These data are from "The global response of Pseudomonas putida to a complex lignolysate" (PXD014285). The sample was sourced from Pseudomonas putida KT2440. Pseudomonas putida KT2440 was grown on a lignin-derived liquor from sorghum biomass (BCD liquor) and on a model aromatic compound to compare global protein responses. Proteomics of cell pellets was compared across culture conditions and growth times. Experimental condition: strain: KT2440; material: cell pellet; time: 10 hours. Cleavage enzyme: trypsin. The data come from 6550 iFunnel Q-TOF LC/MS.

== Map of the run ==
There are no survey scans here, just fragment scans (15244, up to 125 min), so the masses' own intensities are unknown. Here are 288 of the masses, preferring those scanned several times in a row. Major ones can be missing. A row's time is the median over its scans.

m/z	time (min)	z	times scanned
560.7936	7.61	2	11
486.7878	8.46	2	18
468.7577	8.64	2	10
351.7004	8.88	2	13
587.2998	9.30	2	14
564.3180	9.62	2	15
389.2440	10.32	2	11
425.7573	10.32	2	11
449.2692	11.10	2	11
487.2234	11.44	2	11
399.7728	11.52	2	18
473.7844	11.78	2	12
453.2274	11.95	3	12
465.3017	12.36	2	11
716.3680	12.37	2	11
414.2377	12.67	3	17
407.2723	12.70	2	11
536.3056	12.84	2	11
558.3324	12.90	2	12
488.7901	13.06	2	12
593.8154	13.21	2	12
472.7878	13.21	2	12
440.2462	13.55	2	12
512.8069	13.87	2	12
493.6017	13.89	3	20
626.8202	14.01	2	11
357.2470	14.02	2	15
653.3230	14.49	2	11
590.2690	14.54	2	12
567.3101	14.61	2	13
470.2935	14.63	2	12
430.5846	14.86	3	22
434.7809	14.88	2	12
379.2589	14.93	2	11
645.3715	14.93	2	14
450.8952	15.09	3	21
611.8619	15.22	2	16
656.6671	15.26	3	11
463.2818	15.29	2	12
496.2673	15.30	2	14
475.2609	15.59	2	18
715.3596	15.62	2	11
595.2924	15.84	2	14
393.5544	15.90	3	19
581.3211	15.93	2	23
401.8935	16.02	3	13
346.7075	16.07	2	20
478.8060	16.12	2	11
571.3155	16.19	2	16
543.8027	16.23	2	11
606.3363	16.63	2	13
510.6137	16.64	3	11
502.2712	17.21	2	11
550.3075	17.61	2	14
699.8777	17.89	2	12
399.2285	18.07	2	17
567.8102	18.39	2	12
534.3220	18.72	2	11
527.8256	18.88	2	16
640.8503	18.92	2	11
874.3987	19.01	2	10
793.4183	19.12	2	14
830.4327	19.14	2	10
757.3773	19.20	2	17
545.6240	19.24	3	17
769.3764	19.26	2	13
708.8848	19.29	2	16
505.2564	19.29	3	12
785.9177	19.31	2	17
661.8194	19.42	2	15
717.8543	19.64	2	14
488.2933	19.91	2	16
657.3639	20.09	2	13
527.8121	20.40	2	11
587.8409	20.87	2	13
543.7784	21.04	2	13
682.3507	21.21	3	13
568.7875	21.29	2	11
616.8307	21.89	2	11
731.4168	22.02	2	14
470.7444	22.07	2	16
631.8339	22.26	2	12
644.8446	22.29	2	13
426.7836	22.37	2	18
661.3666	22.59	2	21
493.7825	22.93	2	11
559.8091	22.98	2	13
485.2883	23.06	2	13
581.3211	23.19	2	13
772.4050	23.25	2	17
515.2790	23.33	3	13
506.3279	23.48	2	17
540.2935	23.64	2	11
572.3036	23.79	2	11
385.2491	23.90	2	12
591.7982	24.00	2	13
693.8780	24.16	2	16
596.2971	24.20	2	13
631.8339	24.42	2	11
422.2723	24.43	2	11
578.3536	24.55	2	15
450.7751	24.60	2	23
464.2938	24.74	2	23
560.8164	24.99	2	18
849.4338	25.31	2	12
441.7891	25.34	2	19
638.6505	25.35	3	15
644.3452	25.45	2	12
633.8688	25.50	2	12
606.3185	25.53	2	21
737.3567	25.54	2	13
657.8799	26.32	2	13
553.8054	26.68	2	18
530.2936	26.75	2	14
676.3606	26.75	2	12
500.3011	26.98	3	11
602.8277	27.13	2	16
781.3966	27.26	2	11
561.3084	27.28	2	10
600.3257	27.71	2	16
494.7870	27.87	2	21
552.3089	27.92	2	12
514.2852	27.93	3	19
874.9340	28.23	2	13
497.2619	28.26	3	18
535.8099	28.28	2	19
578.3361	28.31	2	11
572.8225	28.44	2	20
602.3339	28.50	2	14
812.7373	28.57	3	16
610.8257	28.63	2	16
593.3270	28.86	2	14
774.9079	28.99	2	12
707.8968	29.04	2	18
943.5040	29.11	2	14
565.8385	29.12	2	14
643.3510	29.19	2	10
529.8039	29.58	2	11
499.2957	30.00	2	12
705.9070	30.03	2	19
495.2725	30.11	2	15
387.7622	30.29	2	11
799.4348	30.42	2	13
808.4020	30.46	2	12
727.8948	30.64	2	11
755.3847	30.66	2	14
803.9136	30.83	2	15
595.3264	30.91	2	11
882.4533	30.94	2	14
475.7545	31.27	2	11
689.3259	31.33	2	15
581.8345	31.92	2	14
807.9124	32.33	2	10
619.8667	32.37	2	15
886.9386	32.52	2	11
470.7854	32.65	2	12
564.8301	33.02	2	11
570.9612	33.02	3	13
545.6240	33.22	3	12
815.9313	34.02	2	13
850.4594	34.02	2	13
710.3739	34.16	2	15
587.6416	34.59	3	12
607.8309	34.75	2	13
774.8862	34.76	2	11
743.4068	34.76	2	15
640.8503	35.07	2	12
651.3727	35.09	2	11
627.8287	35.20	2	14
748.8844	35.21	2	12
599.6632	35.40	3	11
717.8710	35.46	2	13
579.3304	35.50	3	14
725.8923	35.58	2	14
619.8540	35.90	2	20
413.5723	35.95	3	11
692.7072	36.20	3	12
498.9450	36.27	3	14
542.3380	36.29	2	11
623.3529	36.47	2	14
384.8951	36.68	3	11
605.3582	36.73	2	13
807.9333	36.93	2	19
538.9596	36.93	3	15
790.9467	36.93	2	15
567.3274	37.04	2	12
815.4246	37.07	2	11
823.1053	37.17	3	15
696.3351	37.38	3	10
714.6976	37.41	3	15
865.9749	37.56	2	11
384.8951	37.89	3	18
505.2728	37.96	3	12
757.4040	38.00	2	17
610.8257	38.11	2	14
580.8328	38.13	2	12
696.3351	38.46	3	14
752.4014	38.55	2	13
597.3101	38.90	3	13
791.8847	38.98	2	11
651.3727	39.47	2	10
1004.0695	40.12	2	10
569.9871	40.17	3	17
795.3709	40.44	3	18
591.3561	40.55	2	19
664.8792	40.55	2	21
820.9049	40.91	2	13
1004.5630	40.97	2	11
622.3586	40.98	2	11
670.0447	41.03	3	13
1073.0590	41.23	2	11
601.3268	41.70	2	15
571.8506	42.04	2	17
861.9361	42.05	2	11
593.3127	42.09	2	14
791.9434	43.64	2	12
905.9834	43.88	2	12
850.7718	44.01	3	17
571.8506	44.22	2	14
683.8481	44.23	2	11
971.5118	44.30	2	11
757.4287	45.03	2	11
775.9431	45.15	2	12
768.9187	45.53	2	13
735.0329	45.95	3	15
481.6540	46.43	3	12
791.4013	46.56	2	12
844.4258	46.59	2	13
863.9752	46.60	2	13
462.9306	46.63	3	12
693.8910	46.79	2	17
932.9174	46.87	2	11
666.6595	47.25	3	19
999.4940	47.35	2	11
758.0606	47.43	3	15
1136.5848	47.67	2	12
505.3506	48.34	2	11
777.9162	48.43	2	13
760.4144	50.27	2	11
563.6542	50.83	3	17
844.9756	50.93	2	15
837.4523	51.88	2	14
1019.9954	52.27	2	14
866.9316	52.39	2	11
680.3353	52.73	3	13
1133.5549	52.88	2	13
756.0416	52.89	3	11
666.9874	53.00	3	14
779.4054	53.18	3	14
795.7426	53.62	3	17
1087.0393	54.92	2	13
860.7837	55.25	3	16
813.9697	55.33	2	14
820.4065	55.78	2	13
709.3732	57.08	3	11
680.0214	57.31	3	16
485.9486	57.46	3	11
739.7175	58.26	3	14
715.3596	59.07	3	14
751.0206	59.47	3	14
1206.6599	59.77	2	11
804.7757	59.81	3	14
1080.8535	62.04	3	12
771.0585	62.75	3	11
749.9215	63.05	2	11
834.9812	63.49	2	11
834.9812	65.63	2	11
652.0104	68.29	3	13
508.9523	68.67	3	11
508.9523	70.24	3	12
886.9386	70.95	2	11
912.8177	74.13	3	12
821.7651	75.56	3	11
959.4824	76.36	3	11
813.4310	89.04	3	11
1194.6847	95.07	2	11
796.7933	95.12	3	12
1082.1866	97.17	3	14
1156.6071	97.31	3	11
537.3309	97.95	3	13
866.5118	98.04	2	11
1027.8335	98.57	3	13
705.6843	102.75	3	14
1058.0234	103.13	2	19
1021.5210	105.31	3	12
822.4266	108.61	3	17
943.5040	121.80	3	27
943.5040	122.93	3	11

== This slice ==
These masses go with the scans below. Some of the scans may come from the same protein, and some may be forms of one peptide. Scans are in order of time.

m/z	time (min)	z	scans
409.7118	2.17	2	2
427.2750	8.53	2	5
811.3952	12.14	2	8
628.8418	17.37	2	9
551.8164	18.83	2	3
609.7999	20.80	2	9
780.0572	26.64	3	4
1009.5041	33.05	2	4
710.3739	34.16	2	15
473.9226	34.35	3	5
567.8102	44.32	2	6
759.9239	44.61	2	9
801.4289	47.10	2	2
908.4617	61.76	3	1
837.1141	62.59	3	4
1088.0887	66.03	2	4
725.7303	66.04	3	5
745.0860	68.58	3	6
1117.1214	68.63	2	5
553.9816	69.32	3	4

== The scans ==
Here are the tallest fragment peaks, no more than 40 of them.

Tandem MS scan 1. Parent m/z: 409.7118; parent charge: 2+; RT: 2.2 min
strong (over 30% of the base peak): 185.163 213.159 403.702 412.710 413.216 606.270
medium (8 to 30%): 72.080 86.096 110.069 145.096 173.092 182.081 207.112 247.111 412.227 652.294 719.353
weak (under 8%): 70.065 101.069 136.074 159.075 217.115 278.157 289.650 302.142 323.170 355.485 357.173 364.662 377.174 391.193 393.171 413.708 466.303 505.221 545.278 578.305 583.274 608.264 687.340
Peaks accounted for:
606.270	y6
719.353	y7 +L
213.159	b2 +VL
185.163	a2
72.080	V immonium
86.096	L/I immonium
Candidates, best first:
- VLDSAGEK | 85%

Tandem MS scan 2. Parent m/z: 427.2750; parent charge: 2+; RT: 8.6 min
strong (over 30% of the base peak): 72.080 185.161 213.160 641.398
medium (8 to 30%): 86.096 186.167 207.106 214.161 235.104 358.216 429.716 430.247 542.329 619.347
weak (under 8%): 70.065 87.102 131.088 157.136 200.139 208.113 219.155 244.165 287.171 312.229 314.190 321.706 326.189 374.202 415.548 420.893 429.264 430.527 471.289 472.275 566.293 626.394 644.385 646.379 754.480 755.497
Peaks accounted for:
244.165	y2 +PK
471.289	y4 +IN
542.329	y5 +A
641.398	y6 +V
754.480	y7 +L
213.160	b2 +VL
312.229	b3 +V
70.065	P immonium
72.080	V immonium
86.096	L/I immonium
Candidates, best first:
- VLVAINPK | 99%

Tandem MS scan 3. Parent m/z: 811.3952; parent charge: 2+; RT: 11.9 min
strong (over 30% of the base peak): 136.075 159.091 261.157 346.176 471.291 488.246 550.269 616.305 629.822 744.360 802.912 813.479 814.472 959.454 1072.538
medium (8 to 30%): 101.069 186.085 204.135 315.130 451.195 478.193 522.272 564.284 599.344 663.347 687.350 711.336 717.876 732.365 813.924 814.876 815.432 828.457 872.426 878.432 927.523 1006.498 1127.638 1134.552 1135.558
Peaks accounted for:
488.246	y4
616.305	y5 +Q
687.350	y6 +A
744.360	y7 +G
872.426	y8 +Q
959.454	y9 +S
1072.538	y10 +L
629.822	y11(2+) +W
711.336	y12(2+) +Y
550.269	b4
663.347	b5 +L
878.432	b7 +SQ
1006.498	b9 +GA
1134.552	b10 +Q
346.176	b3-H2O
732.365	b6-H2O
522.272	a4
186.085	internal QG
451.195	internal TYW
564.284	internal TYWL
136.075	Y immonium
159.091	W immonium
1135.558	b10+i
Candidates, best first:
- VTYWLSQGAQPSER | 99%

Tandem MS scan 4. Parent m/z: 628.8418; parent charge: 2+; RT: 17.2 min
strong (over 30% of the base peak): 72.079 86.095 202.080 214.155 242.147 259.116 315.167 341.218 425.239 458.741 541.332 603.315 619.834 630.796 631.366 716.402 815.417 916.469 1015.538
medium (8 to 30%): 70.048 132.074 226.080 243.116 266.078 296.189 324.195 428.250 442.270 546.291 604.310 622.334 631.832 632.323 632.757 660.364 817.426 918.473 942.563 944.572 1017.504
Peaks accounted for:
815.417	y7
916.469	y8 +T
458.741	y8(2+)
1015.538	y9 +V
242.147	b2 +QL
341.218	b3 +V
442.270	b4 +T
324.195	b3-NH3
425.239	b4-NH3
214.155	a2
619.834	p-H2O(2+)
72.079	V immonium
86.095	L/I immonium
Candidates, best first:
- QLVTPDDDLLK | 75%

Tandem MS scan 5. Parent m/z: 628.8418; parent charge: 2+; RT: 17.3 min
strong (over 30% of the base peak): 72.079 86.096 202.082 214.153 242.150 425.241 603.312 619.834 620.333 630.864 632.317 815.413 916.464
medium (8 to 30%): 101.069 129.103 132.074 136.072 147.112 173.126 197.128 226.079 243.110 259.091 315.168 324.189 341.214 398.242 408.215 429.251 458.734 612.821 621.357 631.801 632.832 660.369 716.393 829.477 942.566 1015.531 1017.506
Peaks accounted for:
147.112	y1 +K
815.413	y7
408.215	y7(2+)
916.464	y8 +T
458.734	y8(2+)
1015.531	y9 +V
242.150	b2 +QL
341.214	b3 +V
129.103	y1-H2O
324.189	b3-NH3
425.241	b4-NH3
101.069	a1
214.153	a2
619.834	p-H2O(2+)
620.333	p-NH3(2+)
72.079	V immonium
86.096	L/I immonium
Candidates, best first:
- QLVTPDDDLLK | 80%

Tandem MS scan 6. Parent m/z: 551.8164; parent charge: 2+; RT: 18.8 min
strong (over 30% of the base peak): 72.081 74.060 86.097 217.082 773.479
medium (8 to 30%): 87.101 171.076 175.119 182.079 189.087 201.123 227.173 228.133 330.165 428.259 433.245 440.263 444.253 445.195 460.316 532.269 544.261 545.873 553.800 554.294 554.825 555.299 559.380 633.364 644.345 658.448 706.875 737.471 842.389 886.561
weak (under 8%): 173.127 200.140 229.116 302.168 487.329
Peaks accounted for:
460.316	y4
559.380	y5 +V
658.448	y6 +V
773.479	y7 +D
886.561	y8 +L
217.082	b2 +TD
330.165	b3 +L
445.195	b4 +D
544.261	b5 +V
74.060	a1
189.087	a2
302.168	a3
173.127	internal VT-CO
201.123	internal VT
229.116	internal DL
72.081	V immonium
86.097	L/I immonium
87.101	L/I immonium+i
Candidates, best first:
- TDLDVVLVTK | 99%

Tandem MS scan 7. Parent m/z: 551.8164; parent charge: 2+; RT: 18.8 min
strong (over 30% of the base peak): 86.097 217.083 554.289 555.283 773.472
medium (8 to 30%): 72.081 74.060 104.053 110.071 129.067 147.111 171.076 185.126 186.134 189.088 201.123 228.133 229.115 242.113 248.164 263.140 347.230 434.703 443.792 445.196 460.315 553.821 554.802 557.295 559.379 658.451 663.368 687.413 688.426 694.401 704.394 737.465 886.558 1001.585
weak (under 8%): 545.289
The same precursor as scan 6 and at about the same time. Shared peaks include scan 6's b2, b4, y4, y5, y6, y7 and y8.
Peaks accounted for:
147.111	y1 +K
248.164	y2 +T
347.230	y3 +V
460.315	y4 +L
559.379	y5 +V
658.451	y6 +V
773.472	y7 +D
886.558	y8 +L
443.792	y8(2+)
1001.585	y9 +D
217.083	b2 +TD
445.196	b4 +LD
74.060	a1
189.088	a2
201.123	internal VT
72.081	V immonium
86.097	L/I immonium
Candidates, best first:
- TDLDVVLVTK | 99%

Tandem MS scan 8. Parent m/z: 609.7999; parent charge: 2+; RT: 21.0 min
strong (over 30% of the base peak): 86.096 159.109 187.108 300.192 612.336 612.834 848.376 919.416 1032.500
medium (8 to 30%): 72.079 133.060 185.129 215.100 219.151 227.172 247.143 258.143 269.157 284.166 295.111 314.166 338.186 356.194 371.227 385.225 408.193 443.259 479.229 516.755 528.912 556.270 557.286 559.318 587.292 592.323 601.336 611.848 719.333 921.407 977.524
Peaks accounted for:
269.157	y2 +HL
356.194	y3 +S
556.270	y5 +AE
719.333	y6 +Y
848.376	y7 +E
919.416	y8 +A
1032.500	y9 +L
516.755	y9(2+)
187.108	b2 +SV
300.192	b3 +L
371.227	b4 +A
338.186	y3-H2O
557.286	y10-H2O(2+)
185.129	internal LA
72.079	V immonium
86.096	L/I immonium
Candidates, best first:
- SVLAEYAESHL | 99%

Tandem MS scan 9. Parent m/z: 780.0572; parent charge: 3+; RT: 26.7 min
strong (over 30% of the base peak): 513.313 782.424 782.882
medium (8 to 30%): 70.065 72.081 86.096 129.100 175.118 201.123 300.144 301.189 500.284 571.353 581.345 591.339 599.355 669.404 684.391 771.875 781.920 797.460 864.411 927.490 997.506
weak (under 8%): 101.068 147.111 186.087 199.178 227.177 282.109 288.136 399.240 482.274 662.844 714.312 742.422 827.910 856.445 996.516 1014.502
Peaks accounted for:
175.118	y1 +R
513.313	y4 +PIQ
669.404	y6 +GV
797.460	y7 +Q
399.240	y7(2+)
662.844	y12(2+)
827.910	y16(2+)
227.177	b2 +LI
684.391	b6
856.445	b8 +GD
927.490	b9 +A
1014.502	b10 +S
996.516	b10-H2O
199.178	a2
186.087	internal QG
70.065	P immonium
72.081	V immonium
86.096	L/I immonium
Candidates, best first:
- LIDQTLGDASPSDVEQGVPIQR | 90%

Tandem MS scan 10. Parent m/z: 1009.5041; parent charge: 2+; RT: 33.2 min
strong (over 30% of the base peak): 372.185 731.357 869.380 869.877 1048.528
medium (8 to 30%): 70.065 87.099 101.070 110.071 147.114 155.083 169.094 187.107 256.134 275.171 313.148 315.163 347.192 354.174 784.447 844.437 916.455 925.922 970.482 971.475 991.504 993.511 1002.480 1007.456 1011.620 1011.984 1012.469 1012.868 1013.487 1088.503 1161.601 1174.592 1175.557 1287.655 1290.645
Peaks accounted for:
147.114	y1 +K
347.192	y3 +AE
731.357	y7
844.437	y8 +L
991.504	y9 +F
1048.528	y10 +G
1161.601	y11 +I
1290.645	y12 +E
916.455	y17(2+)
187.107	b2 +SV
315.163	b3 +Q
372.185	b4 +G
970.482	b9
1287.655	b12 +GFL
354.174	b4-H2O
155.083	internal PG
70.065	P immonium
101.070	Q immonium
Candidates, best first:
- SVQGLDQEIGFLPGTEAEK | 99%

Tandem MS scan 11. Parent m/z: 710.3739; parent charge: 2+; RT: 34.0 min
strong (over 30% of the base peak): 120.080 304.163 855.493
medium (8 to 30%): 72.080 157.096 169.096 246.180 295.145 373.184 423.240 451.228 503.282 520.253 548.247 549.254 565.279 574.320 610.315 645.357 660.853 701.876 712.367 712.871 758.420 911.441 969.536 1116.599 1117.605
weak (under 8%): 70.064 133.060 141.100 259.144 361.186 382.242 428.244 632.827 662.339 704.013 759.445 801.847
Peaks accounted for:
246.180	y2 +VK
503.282	y5 +GAE
574.320	y6 +A
645.357	y7 +A
855.493	y9 +PI
428.244	y9(2+)
969.536	y10 +N
1116.599	y11 +F
660.853	y13(2+) +GF
157.096	b2 +VG
304.163	b3 +F
451.228	b4 +F
565.279	b5 +N
662.339	b6 +P
548.247	b5-NH3
423.240	a4
701.876	p-NH3(2+)
295.145	internal FF
70.064	P immonium
72.080	V immonium
120.080	F immonium
Candidates, best first:
- VGFFNPIAAGAEVK | 90%

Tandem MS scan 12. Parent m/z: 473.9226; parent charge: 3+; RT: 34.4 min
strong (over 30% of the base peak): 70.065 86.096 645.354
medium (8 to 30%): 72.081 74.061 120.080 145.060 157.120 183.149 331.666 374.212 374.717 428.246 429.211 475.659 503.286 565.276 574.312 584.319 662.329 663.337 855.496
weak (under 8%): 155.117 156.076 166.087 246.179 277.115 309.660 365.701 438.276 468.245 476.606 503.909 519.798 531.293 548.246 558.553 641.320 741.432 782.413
Same neutral mass as scan 11, in a different charge state and at about the same time. Recurring here: that scan's b5, b6, y2, y5, y6, y7, y9 and y9(2+).
Peaks accounted for:
74.061	y1(2+) +K
246.179	y2 +V
503.286	y5 +GAE
574.312	y6 +A
645.354	y7 +A
855.496	y9 +PI
428.246	y9(2+)
565.276	b5
662.329	b6 +P
548.246	b5-NH3
468.245	p-NH3(3+)
70.065	P immonium
72.081	V immonium
86.096	L/I immonium
120.080	F immonium
Candidates, best first:
- VGFFNPIAAGAEVK | 99%

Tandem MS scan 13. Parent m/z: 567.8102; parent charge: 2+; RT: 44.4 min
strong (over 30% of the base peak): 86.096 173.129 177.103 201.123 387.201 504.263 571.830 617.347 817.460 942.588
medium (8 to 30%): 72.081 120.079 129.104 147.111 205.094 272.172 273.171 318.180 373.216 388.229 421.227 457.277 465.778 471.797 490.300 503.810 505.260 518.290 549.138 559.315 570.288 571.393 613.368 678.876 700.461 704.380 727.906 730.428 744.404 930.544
Peaks accounted for:
272.172	y2 +PR
373.216	y3 +T
504.263	y4 +M
617.347	y5 +L
730.428	y6 +I
817.460	y7 +S
930.544	y8 +L
465.778	y8(2+)
205.094	b2 +GF
318.180	b3 +L
518.290	b5 +SI
387.201	b4-H2O
613.368	b6-H2O
744.404	b7-H2O
177.103	a2
490.300	a5
559.315	p-NH3(2+)
173.129	internal LS-CO
201.123	internal LS
86.096	L/I immonium
120.079	F immonium
Candidates, best first:
- GFLSILMTPR | 90%

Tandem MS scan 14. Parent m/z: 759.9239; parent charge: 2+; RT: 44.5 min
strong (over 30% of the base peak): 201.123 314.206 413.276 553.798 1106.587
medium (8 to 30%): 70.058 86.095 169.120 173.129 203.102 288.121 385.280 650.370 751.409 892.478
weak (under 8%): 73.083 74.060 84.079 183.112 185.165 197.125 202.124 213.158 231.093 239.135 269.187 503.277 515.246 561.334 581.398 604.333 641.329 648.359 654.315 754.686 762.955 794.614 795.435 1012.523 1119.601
Peaks accounted for:
561.334	y5
648.359	y6 +S
795.435	y7 +F
1106.587	y10 +PVD
553.798	y10(2+)
201.123	b2 +TV
314.206	b3 +L
413.276	b4 +V
183.112	b2-H2O
74.060	a1
173.129	a2
385.280	a4
751.409	p-NH3(2+)
185.165	internal VL-CO
213.158	internal VL
86.095	L/I immonium
202.124	b2+i
Candidates, best first:
- TVLVPVDFSSVSLR | 90%

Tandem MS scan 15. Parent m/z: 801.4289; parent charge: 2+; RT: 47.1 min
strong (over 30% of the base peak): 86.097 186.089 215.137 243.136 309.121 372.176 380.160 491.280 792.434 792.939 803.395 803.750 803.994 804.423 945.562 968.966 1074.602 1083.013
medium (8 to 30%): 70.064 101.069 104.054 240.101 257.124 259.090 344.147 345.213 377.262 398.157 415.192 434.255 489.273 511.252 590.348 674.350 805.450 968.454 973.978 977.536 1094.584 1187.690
Peaks accounted for:
434.255	y4
491.280	y5 +G
590.348	y6 +V
945.562	y9 +ELL
1074.602	y10 +E
1187.690	y11 +L
186.089	b2 +QG
257.124	b3 +A
415.192	b5 +SA
240.101	b3-NH3
511.252	b6-NH3
1094.584	b11-NH3
101.069	a1
792.434	p-H2O(2+)
792.939	p-NH3(2+)
259.090	internal EE
372.176	internal LEE
86.097	L/I immonium
Candidates, best first:
- QGASALEELLVGSVTK | 90%

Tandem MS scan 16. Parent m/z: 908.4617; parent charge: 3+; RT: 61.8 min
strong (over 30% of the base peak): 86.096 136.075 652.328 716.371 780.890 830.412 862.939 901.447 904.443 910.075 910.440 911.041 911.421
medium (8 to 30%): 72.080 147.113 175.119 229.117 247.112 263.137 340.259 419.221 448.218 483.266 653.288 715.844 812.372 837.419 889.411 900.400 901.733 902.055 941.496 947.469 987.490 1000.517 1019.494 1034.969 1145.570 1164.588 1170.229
Peaks accounted for:
175.119	y1 +R
716.371	y6
830.412	y7 +N
901.447	y8 +A
1000.517	y9 +V
419.221	b4
1145.570	y10-H2O
448.218	internal YVAN
72.080	V immonium
86.096	L/I immonium
136.075	Y immonium
Candidates, best first:
- AAYLSDAQQASLDLLYVANPAPFER | 55%
- AAYLSNAQQASLDLLYVANPAPFER picked at isotope +1 | 30%
The evidence is split between these peptides.

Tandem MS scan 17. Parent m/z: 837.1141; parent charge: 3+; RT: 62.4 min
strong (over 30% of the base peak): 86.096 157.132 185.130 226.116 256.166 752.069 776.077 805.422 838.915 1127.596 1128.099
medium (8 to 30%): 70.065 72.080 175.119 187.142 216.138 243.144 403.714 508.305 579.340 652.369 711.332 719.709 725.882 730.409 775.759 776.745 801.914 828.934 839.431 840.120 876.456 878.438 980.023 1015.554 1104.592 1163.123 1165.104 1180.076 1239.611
Peaks accounted for:
175.119	y1 +R
805.422	y7
876.456	y8 +A
1239.611	y11 +AYE
801.914	y14(2+) +LLH
1127.596	y20(2+)
752.069	y20(3+)
1163.123	y21(2+) +A
185.130	b2 +AI
256.166	b3 +A
157.132	a2
652.369	internal PQAEII
70.065	P immonium
72.080	V immonium
86.096	L/I immonium
1128.099	y20(2+)+i
Candidates, best first:
- AIAPQAEIILLHAYEAPFEASVR | 90%

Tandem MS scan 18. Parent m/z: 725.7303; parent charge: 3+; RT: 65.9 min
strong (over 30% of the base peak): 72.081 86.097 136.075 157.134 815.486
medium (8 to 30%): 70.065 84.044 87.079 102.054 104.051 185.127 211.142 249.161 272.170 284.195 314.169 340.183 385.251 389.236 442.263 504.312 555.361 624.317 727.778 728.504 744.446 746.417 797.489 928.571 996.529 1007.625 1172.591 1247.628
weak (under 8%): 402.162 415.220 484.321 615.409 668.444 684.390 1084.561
Peaks accounted for:
389.236	y3 +LEK
615.409	y5 +LL
744.446	y6 +E
815.486	y7 +A
928.571	y8 +L
185.127	b2 +AI
284.195	b3 +V
385.251	b4 +T
442.263	b5 +G
555.361	b6 +I
1084.561	b12
1247.628	b13 +Y
484.321	y4-H2O
797.489	y7-H2O
157.134	a2
314.169	internal LAE
402.162	internal TGQD
72.081	V immonium
84.044	E-H2O immonium
86.097	L/I immonium
102.054	E immonium
136.075	Y immonium
Candidates, best first:
- AIVTGITGQDGAYLAELLLEK | 99%

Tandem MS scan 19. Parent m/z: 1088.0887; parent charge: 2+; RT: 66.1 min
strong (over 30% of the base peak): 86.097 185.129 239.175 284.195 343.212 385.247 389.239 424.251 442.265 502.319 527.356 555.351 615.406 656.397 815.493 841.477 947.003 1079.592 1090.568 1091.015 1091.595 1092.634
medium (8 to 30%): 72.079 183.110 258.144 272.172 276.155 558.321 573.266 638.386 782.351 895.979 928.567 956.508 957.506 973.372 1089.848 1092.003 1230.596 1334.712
The same neutral mass as scan 18, in a different charge state and at about the same time. The peaks in common include scan 18's b3, b4, b5, b6, y3, y5, y7 and y8.
Peaks accounted for:
276.155	y2 +EK
389.239	y3 +L
502.319	y4 +L
615.406	y5 +L
815.493	y7 +AE
928.567	y8 +L
1334.712	y12
895.979	y17(2+)
185.129	b2 +AI
284.195	b3 +V
385.247	b4 +T
442.265	b5 +G
555.351	b6 +I
656.397	b7 +T
841.477	b9 +GQ
956.508	b10 +D
258.144	y2-H2O
424.251	b5-H2O
638.386	b7-H2O
1230.596	b13-NH3
527.356	a6
1079.592	p-NH3(2+)
72.079	V immonium
86.097	L/I immonium
957.506	b10+i
Candidates, best first:
- AIVTGITGQDGAYLAELLLEK | 99%

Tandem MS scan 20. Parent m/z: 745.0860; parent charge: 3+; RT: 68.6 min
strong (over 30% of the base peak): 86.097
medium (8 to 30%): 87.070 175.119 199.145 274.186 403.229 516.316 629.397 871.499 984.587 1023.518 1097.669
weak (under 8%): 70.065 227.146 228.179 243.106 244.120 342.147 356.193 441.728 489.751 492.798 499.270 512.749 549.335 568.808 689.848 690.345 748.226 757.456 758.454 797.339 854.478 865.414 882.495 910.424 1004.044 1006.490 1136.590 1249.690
Peaks accounted for:
175.119	y1 +R
274.186	y2 +V
403.229	y3 +E
516.316	y4 +L
629.397	y5 +L
757.456	y6 +Q
871.499	y7 +N
984.587	y8 +I
492.798	y8(2+)
1097.669	y9 +I
549.335	y9(2+)
1004.044	y17(2+)
1023.518	b9
1136.590	b10 +I
1249.690	b11 +I
854.478	y7-NH3
882.495	y15-NH3(2+)
1006.490	b9-NH3
243.106	internal NQ
356.193	internal INQ
70.065	P immonium
86.097	L/I immonium
Candidates, best first:
- LLPENLNDNIIINQLLEVR | 99%

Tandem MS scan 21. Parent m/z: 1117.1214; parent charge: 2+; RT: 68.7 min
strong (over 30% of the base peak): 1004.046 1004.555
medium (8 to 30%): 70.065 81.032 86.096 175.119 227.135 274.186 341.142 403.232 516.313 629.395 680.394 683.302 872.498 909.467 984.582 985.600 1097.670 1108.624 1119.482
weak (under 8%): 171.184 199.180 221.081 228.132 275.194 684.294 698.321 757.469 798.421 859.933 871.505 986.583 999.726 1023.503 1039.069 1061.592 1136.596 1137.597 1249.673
The same neutral mass as scan 20, in a different charge state and at about the same time. Shared peaks include scan 20's y3, y4, y5, y6, y7, y8, y9 and y17(2+).
Peaks accounted for:
175.119	y1 +R
274.186	y2 +V
403.232	y3 +E
516.313	y4 +L
629.395	y5 +L
757.469	y6 +Q
871.505	y7 +N
984.582	y8 +I
1097.670	y9 +I
1004.046	y17(2+)
680.394	b6
909.467	b8 +ND
1023.503	b9 +N
1136.596	b10 +I
1249.673	b11 +I
199.180	a2
1108.624	p-NH3(2+)
228.132	internal NL
341.142	internal PEN
683.302	internal PENLND
70.065	P immonium
86.096	L/I immonium
1004.555	y17(2+)+i
1137.597	b10+i
Candidates, best first:
- LLPENLNDNIIINQLLEVR | 99%

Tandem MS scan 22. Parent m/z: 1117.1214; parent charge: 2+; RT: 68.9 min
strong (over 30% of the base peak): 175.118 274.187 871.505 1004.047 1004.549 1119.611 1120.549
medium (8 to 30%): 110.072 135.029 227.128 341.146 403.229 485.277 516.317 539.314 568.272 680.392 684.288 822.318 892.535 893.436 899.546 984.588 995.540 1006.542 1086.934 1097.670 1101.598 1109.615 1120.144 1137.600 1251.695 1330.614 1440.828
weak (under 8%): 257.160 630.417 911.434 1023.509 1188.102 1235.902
The same precursor as scan 21 and at about the same time. Shared peaks include scan 21's y1, y2, y3, y4, y7, y8, y9 and y17(2+).
Peaks accounted for:
175.118	y1 +R
274.187	y2 +V
403.229	y3 +E
516.317	y4 +L
871.505	y7 +NQL
984.588	y8 +I
1097.670	y9 +I
1004.047	y17(2+)
680.392	b6
1023.509	b9 +NDN
257.160	y2-NH3
995.540	y17-NH3(2+)
341.146	internal PEN
568.272	internal PENLN
1004.549	y17(2+)+i
Candidates, best first:
- LLPENLNDNIIINQLLEVR | 99%

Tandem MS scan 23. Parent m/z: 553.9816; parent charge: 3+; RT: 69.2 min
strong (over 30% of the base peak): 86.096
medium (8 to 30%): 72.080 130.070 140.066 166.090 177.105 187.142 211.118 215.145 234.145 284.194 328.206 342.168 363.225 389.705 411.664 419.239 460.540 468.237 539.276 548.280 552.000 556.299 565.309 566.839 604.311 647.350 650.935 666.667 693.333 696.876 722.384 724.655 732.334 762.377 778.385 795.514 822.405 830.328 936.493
Peaks accounted for:
234.145	y2 +SK
565.309	y5 +TMV
822.405	y7 +EQ
539.276	y10(2+) +AAI
548.280	y5-NH3
187.142	a2
72.080	V immonium
86.096	L/I immonium
Candidates, best first:
- TILALAAAIEQTMVSK | 90%

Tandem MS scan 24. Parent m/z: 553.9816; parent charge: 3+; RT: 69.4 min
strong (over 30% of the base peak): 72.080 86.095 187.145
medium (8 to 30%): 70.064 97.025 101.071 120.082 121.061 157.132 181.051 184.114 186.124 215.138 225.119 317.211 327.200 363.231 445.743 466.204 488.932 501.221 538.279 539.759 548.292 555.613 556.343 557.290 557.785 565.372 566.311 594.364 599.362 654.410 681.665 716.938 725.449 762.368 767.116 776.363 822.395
Peaks accounted for:
822.395	y7
215.138	b2 +TI
654.410	b7
725.449	b8 +A
565.372	b6-H2O
187.145	a2
327.200	internal ALAA
72.080	V immonium
86.095	L/I immonium
101.071	Q immonium
Candidates, best first:
- TILALAAAIEQTMVSK | 90%

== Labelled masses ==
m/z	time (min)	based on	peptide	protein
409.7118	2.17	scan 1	VLDSAGEK	Universal stress protein family (Q88JK1)
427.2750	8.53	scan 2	VLVAINPK	gmd
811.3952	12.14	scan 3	VTYWLSQGAQPSER	rpsP
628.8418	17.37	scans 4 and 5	QLVTPDDDLLK (uncertain)	Universal stress protein family (Q88JK1), if the peptide is right
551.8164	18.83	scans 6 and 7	TDLDVVLVTK	PhoH family protein (Q88NC1)
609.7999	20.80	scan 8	SVLAEYAESHL	PhoH family protein (Q88NC1)
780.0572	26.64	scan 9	LIDQTLGDASPSDVEQGVPIQR	PhoH family protein (Q88NC1)
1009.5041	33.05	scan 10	SVQGLDQEIGFLPGTEAEK	PhoH family protein (Q88NC1)
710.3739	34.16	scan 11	VGFFNPIAAGAEVK	rpsP
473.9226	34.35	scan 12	VGFFNPIAAGAEVK	rpsP
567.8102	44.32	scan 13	GFLSILMTPR	PhoH family protein (Q88NC1)
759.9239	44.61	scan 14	TVLVPVDFSSVSLR	Universal stress protein family (Q88JK1)
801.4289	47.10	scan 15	QGASALEELLVGSVTK	Universal stress protein family (Q88JK1)
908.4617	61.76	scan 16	AAYLSDAQQASLDLLYVANPAPFER (uncertain)	Universal stress protein family (Q88JK1), if the peptide is right
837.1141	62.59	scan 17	AIAPQAEIILLHAYEAPFEASVR	Universal stress protein family (Q88JK1)
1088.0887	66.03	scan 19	AIVTGITGQDGAYLAELLLEK	gmd
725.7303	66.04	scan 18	AIVTGITGQDGAYLAELLLEK	gmd
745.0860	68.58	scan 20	LLPENLNDNIIINQLLEVR	PhoH family protein (Q88NC1)
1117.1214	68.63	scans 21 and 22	LLPENLNDNIIINQLLEVR	PhoH family protein (Q88NC1)
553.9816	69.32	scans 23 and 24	TILALAAAIEQTMVSK	PhoH family protein (Q88NC1)

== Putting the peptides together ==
- Scans 1, 14, 15 and 17: 4 peptides of Universal stress protein family (PP_2648, Q88JK1). These scans cover residues 81-88, 172-185, 192-214 and 280-295 of its 309 residues. Scans 4, 5 and 16 may belong here too.
- Scans 2, 18 and 19: 2 peptides of GDP-mannose 4,6-dehydratase (gmd, Q88LX8). These scans cover residues 15-35 and 298-305 of its 355 residues.
- Scans 3, 11 and 12: 2 peptides of Small ribosomal subunit protein bS16 (rpsP, Q88MV6). These scans cover residues 36-49 and 57-70 of its 83 residues.
- Scans 6, 7, 8, 9, 10, 13, 20, 21, 22, 23 and 24: 7 peptides of PhoH family protein (PP_1291, Q88NC1). These scans cover residues 68-89, 96-105, 111-129, 133-142, 287-302, 312-330 and 454-464 of its 464 residues.